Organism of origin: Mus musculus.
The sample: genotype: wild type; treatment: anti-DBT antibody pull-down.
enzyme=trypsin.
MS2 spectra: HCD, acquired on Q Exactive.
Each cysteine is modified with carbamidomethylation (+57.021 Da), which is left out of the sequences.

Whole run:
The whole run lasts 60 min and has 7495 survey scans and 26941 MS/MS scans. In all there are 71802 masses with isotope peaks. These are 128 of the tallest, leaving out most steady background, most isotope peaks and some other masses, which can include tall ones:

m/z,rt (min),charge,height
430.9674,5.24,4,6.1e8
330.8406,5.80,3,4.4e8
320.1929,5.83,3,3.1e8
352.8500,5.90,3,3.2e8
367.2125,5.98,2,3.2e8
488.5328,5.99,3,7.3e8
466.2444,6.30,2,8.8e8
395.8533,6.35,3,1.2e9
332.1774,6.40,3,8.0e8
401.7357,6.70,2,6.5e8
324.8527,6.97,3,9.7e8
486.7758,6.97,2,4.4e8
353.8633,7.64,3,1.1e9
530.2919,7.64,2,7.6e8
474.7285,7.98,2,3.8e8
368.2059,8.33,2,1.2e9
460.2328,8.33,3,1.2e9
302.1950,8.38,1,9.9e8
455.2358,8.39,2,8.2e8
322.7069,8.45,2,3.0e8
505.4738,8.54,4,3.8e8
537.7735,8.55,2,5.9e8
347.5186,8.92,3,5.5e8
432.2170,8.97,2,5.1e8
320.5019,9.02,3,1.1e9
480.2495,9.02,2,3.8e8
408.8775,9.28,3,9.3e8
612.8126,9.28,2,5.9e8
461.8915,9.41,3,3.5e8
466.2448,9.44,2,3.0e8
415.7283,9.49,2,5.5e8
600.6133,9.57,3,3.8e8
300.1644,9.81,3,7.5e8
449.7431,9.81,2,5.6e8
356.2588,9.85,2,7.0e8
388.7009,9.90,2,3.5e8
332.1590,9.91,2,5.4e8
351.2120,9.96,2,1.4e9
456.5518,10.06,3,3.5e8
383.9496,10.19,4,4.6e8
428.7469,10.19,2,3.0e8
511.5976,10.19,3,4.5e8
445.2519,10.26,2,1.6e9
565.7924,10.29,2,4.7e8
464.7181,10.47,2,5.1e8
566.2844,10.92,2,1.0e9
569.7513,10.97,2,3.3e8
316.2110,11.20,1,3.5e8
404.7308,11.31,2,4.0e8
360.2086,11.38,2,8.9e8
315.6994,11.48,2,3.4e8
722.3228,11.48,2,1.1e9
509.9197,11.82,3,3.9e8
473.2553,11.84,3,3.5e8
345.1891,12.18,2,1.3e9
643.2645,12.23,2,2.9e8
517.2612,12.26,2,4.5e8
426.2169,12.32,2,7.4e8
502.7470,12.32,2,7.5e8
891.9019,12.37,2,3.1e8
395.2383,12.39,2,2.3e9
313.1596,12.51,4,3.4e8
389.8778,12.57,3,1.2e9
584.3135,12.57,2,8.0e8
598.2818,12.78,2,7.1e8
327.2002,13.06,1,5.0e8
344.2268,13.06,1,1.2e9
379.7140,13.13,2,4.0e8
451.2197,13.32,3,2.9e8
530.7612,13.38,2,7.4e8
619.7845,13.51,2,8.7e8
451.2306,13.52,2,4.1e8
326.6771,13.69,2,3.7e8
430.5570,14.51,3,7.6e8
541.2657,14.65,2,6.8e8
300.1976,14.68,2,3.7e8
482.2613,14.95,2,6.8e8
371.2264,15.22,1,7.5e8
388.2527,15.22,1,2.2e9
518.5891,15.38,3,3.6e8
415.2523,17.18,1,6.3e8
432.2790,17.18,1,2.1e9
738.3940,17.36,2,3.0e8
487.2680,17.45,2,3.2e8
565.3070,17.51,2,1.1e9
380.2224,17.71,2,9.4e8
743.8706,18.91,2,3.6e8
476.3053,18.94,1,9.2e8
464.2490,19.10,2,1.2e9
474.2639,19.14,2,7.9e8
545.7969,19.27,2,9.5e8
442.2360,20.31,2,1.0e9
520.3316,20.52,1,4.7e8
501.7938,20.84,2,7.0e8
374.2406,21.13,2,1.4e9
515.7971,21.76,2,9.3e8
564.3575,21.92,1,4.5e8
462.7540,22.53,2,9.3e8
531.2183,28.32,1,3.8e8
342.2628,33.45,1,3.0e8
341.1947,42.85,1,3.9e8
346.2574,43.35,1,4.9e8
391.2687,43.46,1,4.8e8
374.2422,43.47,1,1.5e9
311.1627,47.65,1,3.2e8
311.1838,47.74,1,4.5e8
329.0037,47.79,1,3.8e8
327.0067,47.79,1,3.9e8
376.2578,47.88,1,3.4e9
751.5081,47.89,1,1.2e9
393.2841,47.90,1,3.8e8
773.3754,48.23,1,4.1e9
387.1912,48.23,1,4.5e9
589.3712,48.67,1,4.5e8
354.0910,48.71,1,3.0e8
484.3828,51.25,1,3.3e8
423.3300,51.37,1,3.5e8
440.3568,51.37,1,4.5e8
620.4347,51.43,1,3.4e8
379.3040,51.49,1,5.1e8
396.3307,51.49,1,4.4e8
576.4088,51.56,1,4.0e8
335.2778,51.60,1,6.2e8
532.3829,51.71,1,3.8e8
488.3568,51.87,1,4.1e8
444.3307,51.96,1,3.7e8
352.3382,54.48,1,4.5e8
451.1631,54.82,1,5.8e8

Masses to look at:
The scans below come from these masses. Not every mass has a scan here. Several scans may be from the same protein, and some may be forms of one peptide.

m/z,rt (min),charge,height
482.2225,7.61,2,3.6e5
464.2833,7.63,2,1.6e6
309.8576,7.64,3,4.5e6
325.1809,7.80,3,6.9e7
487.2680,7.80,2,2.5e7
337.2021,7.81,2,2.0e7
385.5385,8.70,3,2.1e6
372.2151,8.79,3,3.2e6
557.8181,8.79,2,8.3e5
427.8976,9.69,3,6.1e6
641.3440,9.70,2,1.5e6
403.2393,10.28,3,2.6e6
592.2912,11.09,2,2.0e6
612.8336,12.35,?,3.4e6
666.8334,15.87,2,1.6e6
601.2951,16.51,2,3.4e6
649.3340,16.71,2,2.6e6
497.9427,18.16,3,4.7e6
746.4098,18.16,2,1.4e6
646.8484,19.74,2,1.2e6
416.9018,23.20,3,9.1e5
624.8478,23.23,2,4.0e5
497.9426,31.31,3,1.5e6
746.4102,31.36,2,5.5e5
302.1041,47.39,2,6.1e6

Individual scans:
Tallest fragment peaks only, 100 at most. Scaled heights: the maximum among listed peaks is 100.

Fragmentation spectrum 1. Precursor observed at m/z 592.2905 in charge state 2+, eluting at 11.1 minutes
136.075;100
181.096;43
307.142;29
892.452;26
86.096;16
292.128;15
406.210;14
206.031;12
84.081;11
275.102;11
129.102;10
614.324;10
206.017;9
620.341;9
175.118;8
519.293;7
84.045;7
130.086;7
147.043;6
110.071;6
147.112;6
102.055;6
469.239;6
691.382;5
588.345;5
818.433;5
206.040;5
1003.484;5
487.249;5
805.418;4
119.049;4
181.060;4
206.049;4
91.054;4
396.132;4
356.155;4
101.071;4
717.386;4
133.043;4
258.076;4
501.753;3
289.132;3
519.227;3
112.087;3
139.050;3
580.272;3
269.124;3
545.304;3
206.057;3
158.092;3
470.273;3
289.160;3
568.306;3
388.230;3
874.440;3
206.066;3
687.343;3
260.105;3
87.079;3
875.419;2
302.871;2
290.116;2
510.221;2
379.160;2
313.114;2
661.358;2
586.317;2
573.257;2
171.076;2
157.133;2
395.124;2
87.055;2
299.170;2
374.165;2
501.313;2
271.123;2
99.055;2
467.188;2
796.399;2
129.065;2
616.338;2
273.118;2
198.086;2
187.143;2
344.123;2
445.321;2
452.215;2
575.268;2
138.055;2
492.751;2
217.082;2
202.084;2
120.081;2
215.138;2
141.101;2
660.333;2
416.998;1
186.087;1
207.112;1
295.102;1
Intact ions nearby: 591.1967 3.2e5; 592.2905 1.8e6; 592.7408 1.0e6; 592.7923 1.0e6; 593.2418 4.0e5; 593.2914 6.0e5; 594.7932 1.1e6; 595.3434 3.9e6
Fragment matches: y(1) 147.112, y(2) 307.142, y(3) 406.210, y(4) 519.293, y(5) 620.341, y(6) 691.382, y(7) 805.418, y(8) 892.452, b(2) 292.128, b(3) 379.160, y(1)-H2O 129.102, y(1)-NH3 130.086, y(2)-H2O 289.132, y(2)-NH3 290.116, y(8)-H2O 874.440, y(8)-NH3 875.419, y(9)-NH3 1003.484, y(9)-H2O++ 501.753, b(2)-NH3 275.102, int NA-CO 158.092, int NA 186.087, int TL-CO 187.143, int TL 215.138, int VC 260.105, int SNA 273.118, int SNAT 374.165, imm. Q-NH3 84.045, imm. K-NH3 84.081, imm. L/I 86.096, imm. N 87.055, imm. Q 101.071, imm. C(cam) 133.043, imm. Y 136.075
Candidate: YQSNATLVCK, confident, 99%
Protein: Titin (Ttn, A2ASS6)

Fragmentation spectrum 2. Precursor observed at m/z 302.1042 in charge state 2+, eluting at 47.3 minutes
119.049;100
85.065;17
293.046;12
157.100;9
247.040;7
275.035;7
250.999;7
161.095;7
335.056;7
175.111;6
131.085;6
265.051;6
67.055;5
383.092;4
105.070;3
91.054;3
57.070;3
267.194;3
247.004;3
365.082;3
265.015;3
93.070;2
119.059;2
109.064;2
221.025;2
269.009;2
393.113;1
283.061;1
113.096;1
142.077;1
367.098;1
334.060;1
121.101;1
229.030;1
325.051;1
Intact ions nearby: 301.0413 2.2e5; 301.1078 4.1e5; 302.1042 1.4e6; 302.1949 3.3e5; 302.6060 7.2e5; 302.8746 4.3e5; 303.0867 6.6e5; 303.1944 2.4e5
Fragment matches: none made
Candidate: unknown

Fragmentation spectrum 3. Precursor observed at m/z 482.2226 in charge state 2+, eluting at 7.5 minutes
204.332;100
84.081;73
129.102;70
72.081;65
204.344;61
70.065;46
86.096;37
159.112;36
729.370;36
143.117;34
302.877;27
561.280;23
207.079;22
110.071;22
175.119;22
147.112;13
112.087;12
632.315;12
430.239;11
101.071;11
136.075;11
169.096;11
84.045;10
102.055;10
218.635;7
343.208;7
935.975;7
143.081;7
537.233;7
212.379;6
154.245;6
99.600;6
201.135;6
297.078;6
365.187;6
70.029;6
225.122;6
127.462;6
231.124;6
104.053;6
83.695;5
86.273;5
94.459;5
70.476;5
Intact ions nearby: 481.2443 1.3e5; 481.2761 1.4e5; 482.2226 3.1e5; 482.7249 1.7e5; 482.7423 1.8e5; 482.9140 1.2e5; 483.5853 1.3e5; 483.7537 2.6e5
Fragment matches: y(1) 175.119, y(3) 343.208, y(4) 430.239, y(5) 561.280, y(6) 632.315, y(7) 729.370, y(7)++ 365.187, a(2) 207.079, imm. P 70.065, imm. M 104.053, imm. R-NH3 112.087
Candidate: M(ox)SPAMSPAR, confident, 99%
Protein: Titin (Ttn, A2ASS6)

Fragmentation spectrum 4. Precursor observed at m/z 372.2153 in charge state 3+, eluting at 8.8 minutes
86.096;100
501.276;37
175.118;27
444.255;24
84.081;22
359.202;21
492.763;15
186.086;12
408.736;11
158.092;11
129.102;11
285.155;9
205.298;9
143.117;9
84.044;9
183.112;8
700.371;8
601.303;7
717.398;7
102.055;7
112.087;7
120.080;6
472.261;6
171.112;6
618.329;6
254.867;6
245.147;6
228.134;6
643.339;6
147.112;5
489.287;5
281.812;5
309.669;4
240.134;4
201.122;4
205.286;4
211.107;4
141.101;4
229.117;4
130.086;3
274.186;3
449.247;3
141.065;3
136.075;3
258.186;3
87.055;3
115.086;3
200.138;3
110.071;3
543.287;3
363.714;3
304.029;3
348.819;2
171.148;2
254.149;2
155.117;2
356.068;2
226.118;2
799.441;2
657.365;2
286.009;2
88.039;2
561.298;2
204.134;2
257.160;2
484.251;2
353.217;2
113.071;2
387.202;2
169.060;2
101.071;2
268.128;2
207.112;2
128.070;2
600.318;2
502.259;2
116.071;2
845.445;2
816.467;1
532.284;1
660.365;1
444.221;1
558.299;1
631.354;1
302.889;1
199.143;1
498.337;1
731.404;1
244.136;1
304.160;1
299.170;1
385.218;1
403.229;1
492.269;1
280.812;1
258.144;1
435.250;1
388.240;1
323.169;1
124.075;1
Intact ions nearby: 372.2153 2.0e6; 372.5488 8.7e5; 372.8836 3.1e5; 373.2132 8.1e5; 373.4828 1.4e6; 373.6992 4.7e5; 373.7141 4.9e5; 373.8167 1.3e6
Fragment matches: y(1) 175.118, y(3) 388.240, y(4) 489.287, y(4)++ 245.147, y(5) 618.329, y(5)++ 309.669, y(6) 717.398, y(6)++ 359.202, y(7) 816.467, y(7)++ 408.736, y(8)++ 444.255, y(9)++ 501.276, b(2) 228.134, b(3) 299.170, y(1)-NH3 158.092, y(4)-NH3 472.261, y(5)-H2O 600.318, y(5)-NH3 601.303, y(6)-NH3 700.371, y(7)-NH3 799.441, y(8)-H2O++ 435.250, y(9)-H2O++ 492.269, y(9)-NH3++ 492.763, b(2)-NH3 211.107, a(2) 200.138, int AV-CO 143.117, int AV 171.112, int VV-CO 171.148, int NA 186.086, int VV 199.143, int VE-CO 201.122, int VE 229.117, int NAV 285.155, int ETGR 444.221, imm. E-H2O 84.044, imm. L/I 86.096, imm. N 87.055, imm. E 102.055, imm. R-NH3 112.087
Candidate: INAVVETGRR, confident, 99%
Protein: Spectrin beta chain, non-erythrocytic 1 (Sptbn1, Q62261)

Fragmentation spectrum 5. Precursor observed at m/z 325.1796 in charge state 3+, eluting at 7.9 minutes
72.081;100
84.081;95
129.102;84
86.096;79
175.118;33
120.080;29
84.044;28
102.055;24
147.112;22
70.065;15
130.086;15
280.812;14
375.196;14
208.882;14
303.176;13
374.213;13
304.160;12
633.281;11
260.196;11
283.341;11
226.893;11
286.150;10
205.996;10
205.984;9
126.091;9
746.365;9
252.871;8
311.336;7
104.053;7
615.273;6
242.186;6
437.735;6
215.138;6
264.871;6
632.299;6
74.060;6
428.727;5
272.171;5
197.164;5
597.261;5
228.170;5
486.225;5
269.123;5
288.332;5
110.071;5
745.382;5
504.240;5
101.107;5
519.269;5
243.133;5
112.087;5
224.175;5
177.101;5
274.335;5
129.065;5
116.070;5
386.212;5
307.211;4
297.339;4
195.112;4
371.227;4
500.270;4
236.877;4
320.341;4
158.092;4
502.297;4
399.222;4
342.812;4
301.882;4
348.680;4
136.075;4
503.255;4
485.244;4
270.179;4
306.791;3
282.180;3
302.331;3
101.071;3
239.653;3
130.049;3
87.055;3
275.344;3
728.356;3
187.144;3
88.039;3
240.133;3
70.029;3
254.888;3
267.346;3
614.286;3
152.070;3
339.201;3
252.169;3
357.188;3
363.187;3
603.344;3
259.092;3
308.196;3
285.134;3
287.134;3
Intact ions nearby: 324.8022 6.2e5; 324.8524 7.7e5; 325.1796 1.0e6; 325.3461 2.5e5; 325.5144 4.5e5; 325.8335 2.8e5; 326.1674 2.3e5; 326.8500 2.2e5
Fragment matches: y(1) 175.118, y(2) 304.160, y(3) 375.196, y(4) 504.240, y(6) 746.365, b(2) 228.170, y(1)-NH3 158.092, y(2)-H2O 286.150, y(2)-NH3 287.134, y(3)-H2O 357.188, y(4)-H2O 486.225, y(6)-H2O 728.356, b(3)-H2O 339.201, a(1) 101.107, imm. V 72.081, imm. E-H2O 84.044, imm. K-NH3 84.081, imm. L/I 86.096, imm. E 102.055, imm. R-NH3 112.087
Candidate: KVEIEAER, fairly confident, 95%
Protein: Chromodomain-helicase-DNA-binding protein 7 (Chd7, A2AJK6)

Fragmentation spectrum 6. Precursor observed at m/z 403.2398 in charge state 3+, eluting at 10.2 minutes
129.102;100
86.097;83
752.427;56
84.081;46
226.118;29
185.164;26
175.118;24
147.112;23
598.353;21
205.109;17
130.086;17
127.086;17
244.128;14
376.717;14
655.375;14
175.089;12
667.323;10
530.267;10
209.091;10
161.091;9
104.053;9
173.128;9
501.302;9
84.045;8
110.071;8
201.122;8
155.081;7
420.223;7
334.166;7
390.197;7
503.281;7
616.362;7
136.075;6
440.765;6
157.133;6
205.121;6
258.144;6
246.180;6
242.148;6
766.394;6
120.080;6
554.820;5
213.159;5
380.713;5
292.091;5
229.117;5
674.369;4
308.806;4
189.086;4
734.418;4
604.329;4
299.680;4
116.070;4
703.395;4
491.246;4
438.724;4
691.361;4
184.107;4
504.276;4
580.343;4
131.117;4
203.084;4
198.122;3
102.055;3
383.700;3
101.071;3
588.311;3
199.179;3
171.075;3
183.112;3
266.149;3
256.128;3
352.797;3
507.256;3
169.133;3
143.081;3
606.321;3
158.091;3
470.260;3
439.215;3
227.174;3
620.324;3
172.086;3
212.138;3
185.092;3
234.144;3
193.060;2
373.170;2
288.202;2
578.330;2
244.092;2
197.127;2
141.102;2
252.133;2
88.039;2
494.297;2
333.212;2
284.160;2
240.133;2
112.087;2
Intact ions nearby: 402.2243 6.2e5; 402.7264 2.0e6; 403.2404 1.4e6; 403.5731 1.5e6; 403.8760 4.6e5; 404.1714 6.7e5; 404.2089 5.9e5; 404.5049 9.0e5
Fragment matches: y(1) 147.112, y(2) 246.180, y(3) 333.212, y(5) 501.302, y(6) 598.353, y(6)++ 299.680, y(7) 655.375, y(8) 752.427, y(8)++ 376.717, y(9)++ 440.765, y(11)++ 554.820, b(2) 213.159, y(1)-H2O 129.102, y(1)-NH3 130.086, y(5)-H2O++ 242.148, y(6)-H2O 580.343, y(8)-H2O 734.418, a(2) 185.164, int ASV-H2O 240.133, int PGP 252.133, int PAS 256.128, int ASV 258.144, int PPA 266.149, int PGPPA 420.223, int PGPPAS 507.256, imm. K-NH3 84.081, imm. L/I 86.097, imm. D 88.039
Candidate: VLDKPGPPASVK, confident, 99%
Protein: Titin (Ttn, A2ASS6)

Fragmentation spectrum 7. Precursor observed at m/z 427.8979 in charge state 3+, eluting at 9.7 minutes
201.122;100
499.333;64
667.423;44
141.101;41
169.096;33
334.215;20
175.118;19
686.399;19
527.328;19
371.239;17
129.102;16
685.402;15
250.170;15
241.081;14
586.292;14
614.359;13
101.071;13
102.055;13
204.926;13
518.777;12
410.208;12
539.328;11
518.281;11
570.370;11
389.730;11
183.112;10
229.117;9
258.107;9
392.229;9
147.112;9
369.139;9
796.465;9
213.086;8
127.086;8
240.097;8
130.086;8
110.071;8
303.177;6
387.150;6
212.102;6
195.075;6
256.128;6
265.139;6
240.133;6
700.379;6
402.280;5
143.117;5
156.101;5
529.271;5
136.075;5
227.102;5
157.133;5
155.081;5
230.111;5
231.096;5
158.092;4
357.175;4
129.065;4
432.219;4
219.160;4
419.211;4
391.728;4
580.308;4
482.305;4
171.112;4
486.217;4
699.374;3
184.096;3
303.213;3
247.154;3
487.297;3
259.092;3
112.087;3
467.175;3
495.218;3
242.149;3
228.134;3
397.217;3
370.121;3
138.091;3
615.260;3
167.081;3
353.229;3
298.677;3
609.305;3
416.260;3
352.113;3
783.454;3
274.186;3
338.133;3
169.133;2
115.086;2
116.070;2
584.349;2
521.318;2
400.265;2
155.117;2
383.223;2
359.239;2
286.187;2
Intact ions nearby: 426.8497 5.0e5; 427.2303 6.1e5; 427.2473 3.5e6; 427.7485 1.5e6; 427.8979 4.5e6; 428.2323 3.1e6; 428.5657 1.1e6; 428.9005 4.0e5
Fragment matches: y(1) 147.112, y(2) 303.213, y(3) 402.280, y(4) 499.333, y(4)++ 250.170, y(5) 570.370, y(6) 667.423, y(6)++ 334.215, y(7) 796.465, b(2) 229.117, b(3) 357.175, b(4) 486.217, b(5) 615.260, y(1)-H2O 129.102, y(1)-NH3 130.086, y(2)-NH3 286.187, y(4)-NH3 482.305, y(7)-H2O++ 389.730, y(9)-H2O++ 518.281, y(9)-NH3++ 518.777, a(2) 201.122, int PVR 353.229, int QEE-H2O 369.139, int QEE 387.150, int PAPVR 521.318, imm. Q 101.071, imm. E 102.055, imm. R-NH3 112.087
Candidate: DLQEEPAPVRK, confident, 99%
Protein: Leucine-rich PPR motif-containing protein, mitochondrial (Lrpprc, Q6PB66)
Likely also present: APASPAAIR, charge 2, m/z 427.25; its peaks: b(2) 169.096, y(1) 175.118, b(3) 240.133, y(3) 359.239, y(5) 527.328, y(6) 614.359

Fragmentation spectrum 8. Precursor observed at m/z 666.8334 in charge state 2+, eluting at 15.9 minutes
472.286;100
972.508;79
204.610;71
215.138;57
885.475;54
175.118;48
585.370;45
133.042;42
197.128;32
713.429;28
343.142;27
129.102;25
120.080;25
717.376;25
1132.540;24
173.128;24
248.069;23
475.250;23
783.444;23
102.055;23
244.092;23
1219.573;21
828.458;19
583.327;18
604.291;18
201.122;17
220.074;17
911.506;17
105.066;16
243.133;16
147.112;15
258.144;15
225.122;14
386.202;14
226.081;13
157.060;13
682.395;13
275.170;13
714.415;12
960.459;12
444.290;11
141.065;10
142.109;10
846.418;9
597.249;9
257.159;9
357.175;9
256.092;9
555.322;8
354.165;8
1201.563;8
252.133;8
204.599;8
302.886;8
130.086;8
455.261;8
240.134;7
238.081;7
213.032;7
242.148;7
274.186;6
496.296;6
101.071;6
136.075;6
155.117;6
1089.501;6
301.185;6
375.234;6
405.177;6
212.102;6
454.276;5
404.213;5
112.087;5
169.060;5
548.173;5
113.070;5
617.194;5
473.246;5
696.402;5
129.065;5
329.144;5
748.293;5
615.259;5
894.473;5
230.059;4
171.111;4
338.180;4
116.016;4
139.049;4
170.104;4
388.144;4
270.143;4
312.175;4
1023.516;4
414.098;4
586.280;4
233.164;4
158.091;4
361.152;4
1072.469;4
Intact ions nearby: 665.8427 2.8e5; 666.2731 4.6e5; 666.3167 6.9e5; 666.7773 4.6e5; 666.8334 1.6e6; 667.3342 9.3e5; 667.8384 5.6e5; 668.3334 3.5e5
Fragment matches: y(1) 175.118, y(2) 274.186, y(3) 375.234, y(4) 472.286, y(5) 585.370, y(6) 713.429, y(7) 828.458, y(8) 885.475, y(9) 972.508, y(10) 1132.540, y(11) 1219.573, b(2) 201.122, b(3) 361.152, b(7) 748.293, y(1)-NH3 158.091, y(2)-NH3 257.159, y(4)-H2O 454.276, y(4)-NH3 455.261, y(6)-NH3 696.402, y(11)-H2O 1201.563, b(3)-H2O 343.142, a(2) 173.128, int N(deam)QL 357.175, int SGN(deam)Q 388.144, imm. Q 101.071, imm. R-NH3 112.087, imm. C(cam) 133.042
Candidate: ISCSGN(deam)QLPTVR, leaning, 75%; alternatively ISCSGNQ(deam)LPTVR, doubtful, 25%
The doubt is over which residue is modified.
Protein: Collagen, type VI, alpha 3 (Col6a3, J3QQ16)

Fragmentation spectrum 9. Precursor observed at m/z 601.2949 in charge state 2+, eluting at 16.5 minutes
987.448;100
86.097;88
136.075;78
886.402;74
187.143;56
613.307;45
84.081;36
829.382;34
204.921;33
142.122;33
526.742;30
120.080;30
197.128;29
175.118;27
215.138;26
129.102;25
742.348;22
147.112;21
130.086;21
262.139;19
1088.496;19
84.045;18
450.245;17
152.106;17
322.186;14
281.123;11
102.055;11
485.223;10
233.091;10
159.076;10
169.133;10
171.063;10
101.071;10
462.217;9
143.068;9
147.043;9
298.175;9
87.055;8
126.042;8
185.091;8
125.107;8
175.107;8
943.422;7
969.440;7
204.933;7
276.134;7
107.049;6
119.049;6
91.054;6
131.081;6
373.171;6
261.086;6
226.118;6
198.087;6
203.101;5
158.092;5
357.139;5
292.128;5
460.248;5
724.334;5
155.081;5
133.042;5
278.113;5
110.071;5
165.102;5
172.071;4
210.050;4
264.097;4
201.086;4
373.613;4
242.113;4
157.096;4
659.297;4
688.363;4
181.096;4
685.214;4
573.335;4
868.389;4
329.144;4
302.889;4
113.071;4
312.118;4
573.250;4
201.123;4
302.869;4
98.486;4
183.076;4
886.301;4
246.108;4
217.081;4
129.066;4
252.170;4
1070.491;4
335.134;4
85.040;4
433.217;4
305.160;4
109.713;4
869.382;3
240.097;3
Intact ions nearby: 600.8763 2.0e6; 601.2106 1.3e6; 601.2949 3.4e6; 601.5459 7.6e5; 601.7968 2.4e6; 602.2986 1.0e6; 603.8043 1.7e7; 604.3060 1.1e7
Fragment matches: y(1) 175.118, y(2) 322.186, y(3) 450.245, y(4) 613.307, y(5) 742.348, y(6) 829.382, y(7) 886.402, y(8) 987.448, y(9) 1088.496, b(2) 215.138, y(1)-NH3 158.092, y(2)-NH3 305.160, y(3)-NH3 433.217, y(5)-H2O 724.334, y(7)-H2O 868.389, y(7)-NH3 869.382, y(8)-H2O 969.440, y(8)-H2O++ 485.223, y(9)-H2O 1070.491, b(2)-H2O 197.128, b(3)-H2O 298.175, a(2) 187.143, int TG-CO 131.081, int TG 159.076, int TT-CO 175.107, int TT-H2O 185.091, int TT 203.101, int SE 217.081, int TGS 246.108, int QF 276.134, int YQ 292.128, imm. E-H2O 84.045, imm. L/I 86.097, imm. Q 101.071, imm. E 102.055, imm. F 120.080, imm. Y 136.075
Candidate: LTTGSEYQFR, confident, 99%
Protein: Titin (Ttn, A2ASS6)

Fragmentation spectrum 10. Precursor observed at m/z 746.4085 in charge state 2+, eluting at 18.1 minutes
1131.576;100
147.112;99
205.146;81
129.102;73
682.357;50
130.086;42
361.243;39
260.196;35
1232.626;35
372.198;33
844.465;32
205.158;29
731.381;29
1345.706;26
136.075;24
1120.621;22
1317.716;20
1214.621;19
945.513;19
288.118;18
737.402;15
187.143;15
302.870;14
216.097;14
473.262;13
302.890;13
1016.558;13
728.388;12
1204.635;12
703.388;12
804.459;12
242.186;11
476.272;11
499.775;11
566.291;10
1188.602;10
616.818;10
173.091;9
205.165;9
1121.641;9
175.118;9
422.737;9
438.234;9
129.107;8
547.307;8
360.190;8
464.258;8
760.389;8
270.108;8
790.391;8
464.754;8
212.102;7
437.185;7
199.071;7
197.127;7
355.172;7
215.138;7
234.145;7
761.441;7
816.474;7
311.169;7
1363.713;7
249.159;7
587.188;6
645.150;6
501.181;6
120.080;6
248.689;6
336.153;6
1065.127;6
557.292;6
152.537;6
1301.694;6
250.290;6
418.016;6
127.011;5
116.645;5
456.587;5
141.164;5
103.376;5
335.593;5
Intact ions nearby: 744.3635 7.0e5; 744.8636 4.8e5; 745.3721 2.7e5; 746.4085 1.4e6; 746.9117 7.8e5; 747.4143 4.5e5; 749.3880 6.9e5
Fragment matches: y(1) 147.112, y(2) 260.196, y(3) 361.243, y(4) 476.272, y(5) 547.307, y(7) 761.441, y(10) 1120.621, b(2) 216.097, b(3) 372.198, b(6) 731.381, b(7) 844.465, b(7)++ 422.737, b(8) 945.513, b(8)++ 473.262, b(9) 1016.558, b(10) 1131.576, b(10)++ 566.291, b(11) 1232.626, b(11)++ 616.818, b(12) 1345.706, y(1)-H2O 129.102, y(1)-NH3 130.086, y(2)-H2O 242.186, b(2)-NH3 199.071, b(3)-NH3 355.172, b(8)-H2O++ 464.258, b(9)-H2O++ 499.775, b(10)-H2O++ 557.292, b(11)-H2O 1214.621, a(6) 703.388, a(7) 816.474, a(11) 1204.635, a(12) 1317.716, precursor-H2O++ 737.402, int TA 173.091, int LT-CO 187.143, int LT-H2O 197.127, int LT 215.138, int TAD-H2O 270.108, int TAD 288.118, int PYV 360.190, imm. Y 136.075
Candidate: SQRPYVLTADTLK, confident, 99%
Protein: Collagen, type VI, alpha 3 (Col6a3, J3QQ16)

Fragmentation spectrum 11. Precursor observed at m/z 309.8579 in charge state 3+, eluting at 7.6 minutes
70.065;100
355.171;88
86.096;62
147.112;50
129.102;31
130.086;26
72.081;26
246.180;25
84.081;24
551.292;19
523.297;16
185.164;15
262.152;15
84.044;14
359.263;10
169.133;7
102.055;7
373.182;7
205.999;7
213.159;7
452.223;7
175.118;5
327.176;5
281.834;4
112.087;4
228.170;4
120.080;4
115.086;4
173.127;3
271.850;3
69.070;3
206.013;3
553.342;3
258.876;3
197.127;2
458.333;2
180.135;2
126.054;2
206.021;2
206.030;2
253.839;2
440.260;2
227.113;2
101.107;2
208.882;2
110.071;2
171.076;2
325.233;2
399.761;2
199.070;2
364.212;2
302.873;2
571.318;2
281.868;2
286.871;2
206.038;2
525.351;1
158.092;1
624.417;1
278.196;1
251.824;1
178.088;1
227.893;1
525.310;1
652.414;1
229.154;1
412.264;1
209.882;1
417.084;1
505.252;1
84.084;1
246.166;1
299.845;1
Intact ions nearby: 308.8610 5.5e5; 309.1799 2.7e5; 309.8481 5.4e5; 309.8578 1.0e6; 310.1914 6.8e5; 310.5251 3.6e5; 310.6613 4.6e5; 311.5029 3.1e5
Fragment matches: y(1) 147.112, y(2) 246.180, y(3) 359.263, y(3)++ 180.135, y(4) 458.333, y(5)++ 278.196, y(7)++ 399.761, b(3) 373.182, y(1)-H2O 129.102, y(1)-NH3 130.086, y(2)-H2O 228.170, y(2)-NH3 229.154, b(2)-H2O 199.070, b(3)-H2O 355.171, b(3)-H2O++ 178.088, b(4)-H2O 452.223, b(5)-H2O 551.292, a(1) 102.055, int PV-CO 169.133, int VI-CO 185.164, int PV 197.127, int VI 213.159, int SRPV 440.260, imm. P 70.065, imm. V 72.081, imm. E-H2O 84.044, imm. K-NH3 84.081, imm. L/I 86.096, imm. K 101.107, imm. R-NH3 112.087
Candidate: ESRPVIVK, confident, 99%
Protein: Titin (Ttn, A2ASS6)

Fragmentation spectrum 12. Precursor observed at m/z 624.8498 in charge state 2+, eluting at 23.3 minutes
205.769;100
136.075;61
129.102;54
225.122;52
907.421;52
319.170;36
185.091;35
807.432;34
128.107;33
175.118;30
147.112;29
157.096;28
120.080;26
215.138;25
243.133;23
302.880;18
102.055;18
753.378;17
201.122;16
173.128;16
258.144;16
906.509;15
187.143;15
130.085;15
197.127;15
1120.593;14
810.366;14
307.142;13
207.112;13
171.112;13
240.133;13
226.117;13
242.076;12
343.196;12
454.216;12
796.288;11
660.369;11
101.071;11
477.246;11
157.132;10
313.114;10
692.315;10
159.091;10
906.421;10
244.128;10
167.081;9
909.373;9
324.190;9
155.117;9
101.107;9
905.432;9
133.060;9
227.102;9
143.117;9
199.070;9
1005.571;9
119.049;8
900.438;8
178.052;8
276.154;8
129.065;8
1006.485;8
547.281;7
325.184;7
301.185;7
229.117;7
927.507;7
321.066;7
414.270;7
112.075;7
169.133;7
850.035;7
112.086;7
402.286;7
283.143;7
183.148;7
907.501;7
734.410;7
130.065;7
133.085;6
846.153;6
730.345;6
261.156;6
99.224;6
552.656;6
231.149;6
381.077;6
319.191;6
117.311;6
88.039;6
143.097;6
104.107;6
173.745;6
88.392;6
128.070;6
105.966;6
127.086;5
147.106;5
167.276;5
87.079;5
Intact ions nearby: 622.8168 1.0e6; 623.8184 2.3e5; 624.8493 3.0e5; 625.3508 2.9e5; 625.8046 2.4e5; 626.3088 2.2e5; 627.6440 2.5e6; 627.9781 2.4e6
Fragment matches: y(1) 175.118, y(3) 319.170, y(5) 547.281, y(6) 660.369, y(7) 807.432, y(8) 906.509, y(9) 1005.571, y(10) 1120.593, b(2) 244.128, b(3) 343.196, b(2)-H2O 226.117, b(2)-NH3 227.102, b(3)-H2O 325.184, a(1) 101.107, imm. D 88.039, imm. R-NH3 112.086, imm. F 120.080
Candidate: KDVVFLIDGSR, confident, 99%
Protein: Collagen, type VI, alpha 3 (Col6a3, J3QQ16)

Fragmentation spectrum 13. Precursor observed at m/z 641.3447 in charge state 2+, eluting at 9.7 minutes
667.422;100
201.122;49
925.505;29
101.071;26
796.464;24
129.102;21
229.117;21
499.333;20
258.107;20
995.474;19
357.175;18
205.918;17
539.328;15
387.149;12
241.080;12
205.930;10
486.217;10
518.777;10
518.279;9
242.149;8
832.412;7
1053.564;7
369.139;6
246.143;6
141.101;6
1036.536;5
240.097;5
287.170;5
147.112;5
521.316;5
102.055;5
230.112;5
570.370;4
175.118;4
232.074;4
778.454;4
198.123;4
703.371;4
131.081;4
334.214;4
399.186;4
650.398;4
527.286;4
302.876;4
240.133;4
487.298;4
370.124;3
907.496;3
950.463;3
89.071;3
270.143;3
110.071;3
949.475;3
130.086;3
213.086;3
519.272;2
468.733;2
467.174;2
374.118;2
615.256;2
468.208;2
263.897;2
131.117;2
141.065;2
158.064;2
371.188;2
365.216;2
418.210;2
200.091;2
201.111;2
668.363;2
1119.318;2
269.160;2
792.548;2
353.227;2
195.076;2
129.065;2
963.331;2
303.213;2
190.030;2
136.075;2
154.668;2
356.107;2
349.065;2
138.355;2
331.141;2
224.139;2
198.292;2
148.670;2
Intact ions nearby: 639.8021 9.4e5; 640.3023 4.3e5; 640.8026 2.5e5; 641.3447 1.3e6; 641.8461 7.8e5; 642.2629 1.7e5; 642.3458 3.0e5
Same neutral mass as scan 7, at another charge and at about the same time. Shared peaks include scan 7's b(5), y(1), y(2), y(4), y(5), y(6), y(6)++ and y(7).
Fragment matches: y(1) 147.112, y(2) 303.213, y(4) 499.333, y(5) 570.370, y(6) 667.422, y(6)++ 334.214, y(7) 796.464, y(8) 925.505, y(9) 1053.564, y(9)++ 527.286, b(2) 229.117, b(3) 357.175, b(4) 486.217, b(5) 615.256, y(1)-H2O 129.102, y(1)-NH3 130.086, y(6)-NH3 650.398, y(7)-H2O 778.454, y(8)-H2O 907.496, y(9)-NH3 1036.536, y(9)-H2O++ 518.279, y(9)-NH3++ 518.777, b(4)-H2O 468.208, a(2) 201.122, int QE-CO 230.112, int QE-H2O 240.097, int LQ 242.149, int QE 258.107, int PVR 353.227, int PAPV 365.216, int QEE-H2O 369.139, int LQE 371.188, int QEE 387.149, int PAPVR 521.316, imm. Q 101.071, imm. E 102.055
Candidate: DLQEEPAPVRK, confident, 99%
Protein: Leucine-rich PPR motif-containing protein, mitochondrial (Lrpprc, Q6PB66)

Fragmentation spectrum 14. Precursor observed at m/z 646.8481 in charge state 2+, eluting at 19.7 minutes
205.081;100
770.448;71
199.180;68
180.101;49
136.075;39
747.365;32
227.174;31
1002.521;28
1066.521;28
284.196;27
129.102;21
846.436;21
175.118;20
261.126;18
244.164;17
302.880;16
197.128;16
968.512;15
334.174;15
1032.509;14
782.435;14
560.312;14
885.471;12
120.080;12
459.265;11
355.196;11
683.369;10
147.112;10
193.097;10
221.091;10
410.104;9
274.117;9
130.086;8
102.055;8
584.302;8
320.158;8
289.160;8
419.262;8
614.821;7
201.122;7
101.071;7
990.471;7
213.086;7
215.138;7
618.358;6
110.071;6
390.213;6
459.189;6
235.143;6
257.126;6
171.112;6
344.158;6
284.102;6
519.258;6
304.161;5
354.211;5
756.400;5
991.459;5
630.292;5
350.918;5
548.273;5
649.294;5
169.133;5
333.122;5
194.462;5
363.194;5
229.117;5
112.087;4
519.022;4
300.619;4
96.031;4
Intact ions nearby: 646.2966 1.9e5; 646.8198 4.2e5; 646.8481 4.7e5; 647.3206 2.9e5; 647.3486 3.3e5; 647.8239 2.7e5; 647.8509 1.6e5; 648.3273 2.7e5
Fragment matches: y(1) 147.112, y(2) 244.164, y(4) 519.258, y(6) 747.365, y(7) 846.436, y(9) 1066.521, b(2) 227.174, b(3) 284.196, y(1)-H2O 129.102, y(1)-NH3 130.086, y(3)-H2O 354.211, y(3)-NH3 355.196, y(5)-CH4SO 584.302, y(5)-H2O 630.292, y(6)-CH4SO 683.369, y(7)-CH4SO 782.435, y(9)-CH4SO 1002.521, b(9)-NH3 1032.509, a(2) 199.180, int GYV 320.158, int LGY 334.174, imm. Q 101.071, imm. E 102.055, imm. Y 136.075
Candidate: ILGYVVEM(ox)QPK, confident, 99%
Protein: Titin (Ttn, A2ASS6)

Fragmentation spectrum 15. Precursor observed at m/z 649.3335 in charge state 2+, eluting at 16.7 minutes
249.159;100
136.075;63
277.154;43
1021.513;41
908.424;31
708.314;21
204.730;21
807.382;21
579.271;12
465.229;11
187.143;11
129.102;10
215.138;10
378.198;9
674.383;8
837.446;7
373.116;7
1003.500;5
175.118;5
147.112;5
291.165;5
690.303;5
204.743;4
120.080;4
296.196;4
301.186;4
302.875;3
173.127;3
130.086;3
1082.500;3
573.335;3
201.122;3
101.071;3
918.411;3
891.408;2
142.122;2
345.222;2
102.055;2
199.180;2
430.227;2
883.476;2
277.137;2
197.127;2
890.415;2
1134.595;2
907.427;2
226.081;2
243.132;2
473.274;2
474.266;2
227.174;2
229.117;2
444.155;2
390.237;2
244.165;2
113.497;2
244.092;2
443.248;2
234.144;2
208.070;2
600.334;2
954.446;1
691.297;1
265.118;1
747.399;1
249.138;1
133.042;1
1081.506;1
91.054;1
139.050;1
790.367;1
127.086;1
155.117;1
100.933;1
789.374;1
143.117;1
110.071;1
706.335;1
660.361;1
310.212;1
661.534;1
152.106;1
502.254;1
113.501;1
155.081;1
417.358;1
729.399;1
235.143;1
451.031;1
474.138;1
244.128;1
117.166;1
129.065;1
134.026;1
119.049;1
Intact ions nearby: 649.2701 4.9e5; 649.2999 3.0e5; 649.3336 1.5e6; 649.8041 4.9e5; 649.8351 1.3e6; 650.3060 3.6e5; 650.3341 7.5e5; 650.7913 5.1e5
Fragment matches: y(1) 147.112, y(2) 234.144, y(3) 291.165, y(4) 378.198, y(5) 465.229, y(6) 579.271, y(7) 708.314, y(8) 807.382, y(9) 908.424, y(10) 1021.513, y(11) 1134.595, b(2) 277.154, b(3) 390.237, y(1)-H2O 129.102, y(1)-NH3 130.086, y(7)-H2O 690.303, y(8)-H2O 789.374, y(9)-H2O 890.415, y(9)-NH3 891.408, y(10)-H2O 1003.500, y(10)-H2O++ 502.254, b(4)-H2O 473.274, a(2) 249.159, int TV-CO 173.127, int LT-CO 187.143, int LT-H2O 197.127, int IL-CO 199.180, int TV 201.122, int LT 215.138, int EN-H2O 226.081, int IL 227.174, int VE 229.117, int EN 244.092, int LTVE 443.248, imm. E 102.055, imm. Y 136.075
Candidate: YILTVENSSGSK, confident, 99%
Protein: Titin (Ttn, A2ASS6)

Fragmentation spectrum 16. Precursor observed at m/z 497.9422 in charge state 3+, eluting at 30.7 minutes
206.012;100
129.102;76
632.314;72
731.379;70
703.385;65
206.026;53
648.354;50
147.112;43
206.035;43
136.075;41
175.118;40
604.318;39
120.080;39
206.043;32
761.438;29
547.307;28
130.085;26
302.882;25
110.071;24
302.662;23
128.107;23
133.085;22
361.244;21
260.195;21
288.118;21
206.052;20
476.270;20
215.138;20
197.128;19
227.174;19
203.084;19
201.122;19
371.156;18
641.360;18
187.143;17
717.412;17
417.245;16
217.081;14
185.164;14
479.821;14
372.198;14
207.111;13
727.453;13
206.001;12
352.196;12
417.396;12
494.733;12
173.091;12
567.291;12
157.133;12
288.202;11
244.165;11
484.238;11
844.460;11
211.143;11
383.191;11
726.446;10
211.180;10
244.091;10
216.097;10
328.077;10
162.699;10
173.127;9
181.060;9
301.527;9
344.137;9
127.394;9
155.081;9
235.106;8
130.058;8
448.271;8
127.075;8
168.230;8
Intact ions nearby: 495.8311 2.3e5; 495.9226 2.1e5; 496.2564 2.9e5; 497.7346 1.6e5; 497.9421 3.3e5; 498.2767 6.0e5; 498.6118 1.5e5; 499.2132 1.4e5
The same neutral mass as scan 10, in a different charge state, but 13 min later. Recurring here: scan 10's b(6), b(7), y(1), y(2), y(3), y(4), y(5) and y(7).
Fragment matches: y(1) 147.112, y(2) 260.195, y(3) 361.244, y(4) 476.270, y(5) 547.307, y(6) 648.354, y(7) 761.438, b(2) 216.097, b(3) 372.198, b(5) 632.314, b(6) 731.379, b(7) 844.460, y(1)-H2O 129.102, y(1)-NH3 130.085, a(5) 604.318, a(6) 703.385, int TAD 288.118, imm. Y 136.075
Candidate: SQRPYVLTADTLK, confident, 99%
Protein: Collagen, type VI, alpha 3 (Col6a3, J3QQ16)

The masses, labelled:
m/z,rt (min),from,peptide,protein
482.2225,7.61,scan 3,M(ox)SPAMSPAR,Ttn
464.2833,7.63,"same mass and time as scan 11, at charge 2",ESRPVIVK,Ttn
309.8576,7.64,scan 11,ESRPVIVK,Ttn
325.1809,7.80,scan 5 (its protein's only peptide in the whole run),KVEIEAER,Chd7 (rests on one peptide)
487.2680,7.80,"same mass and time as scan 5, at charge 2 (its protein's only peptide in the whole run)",KVEIEAER,Chd7 (rests on one peptide)
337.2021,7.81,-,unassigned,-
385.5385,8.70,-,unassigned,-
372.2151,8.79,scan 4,INAVVETGRR,Sptbn1
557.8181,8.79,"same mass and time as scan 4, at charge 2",INAVVETGRR,Sptbn1
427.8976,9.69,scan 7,DLQEEPAPVRK,Lrpprc
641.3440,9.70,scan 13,DLQEEPAPVRK,Lrpprc
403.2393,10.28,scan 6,VLDKPGPPASVK,Ttn
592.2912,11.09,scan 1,YQSNATLVCK,Ttn
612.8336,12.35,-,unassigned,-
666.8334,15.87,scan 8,ISCSGN(deam)QLPTVR (site uncertain),Col6a3
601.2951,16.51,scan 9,LTTGSEYQFR,Ttn
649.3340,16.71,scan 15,YILTVENSSGSK,Ttn
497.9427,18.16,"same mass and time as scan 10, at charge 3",SQRPYVLTADTLK,Col6a3
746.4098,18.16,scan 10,SQRPYVLTADTLK,Col6a3
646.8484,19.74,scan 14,ILGYVVEM(ox)QPK,Ttn
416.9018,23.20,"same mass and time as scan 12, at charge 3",KDVVFLIDGSR,Col6a3
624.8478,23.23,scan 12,KDVVFLIDGSR,Col6a3
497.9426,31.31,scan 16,SQRPYVLTADTLK,Col6a3
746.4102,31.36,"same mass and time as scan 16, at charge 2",SQRPYVLTADTLK,Col6a3
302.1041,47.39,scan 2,unassigned,-

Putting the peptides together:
- Scans 1, 3, 6, 9, 11, 14 and 15: 7 peptides of Titin (Ttn, A2ASS6). These scans cover residues 1419-1427, 21174-21185, 22839-22846, 23718-23729, 26033-26043, 27340-27349 and 32730-32739 of its 35213 residues.
- Scans 8, 10, 12 and 16: 3 peptides of Collagen, type VI, alpha 3 (Col6a3, J3QQ16). These scans cover residues 622-632, 1265-1276 and 1309-1321 of its 2677 residues.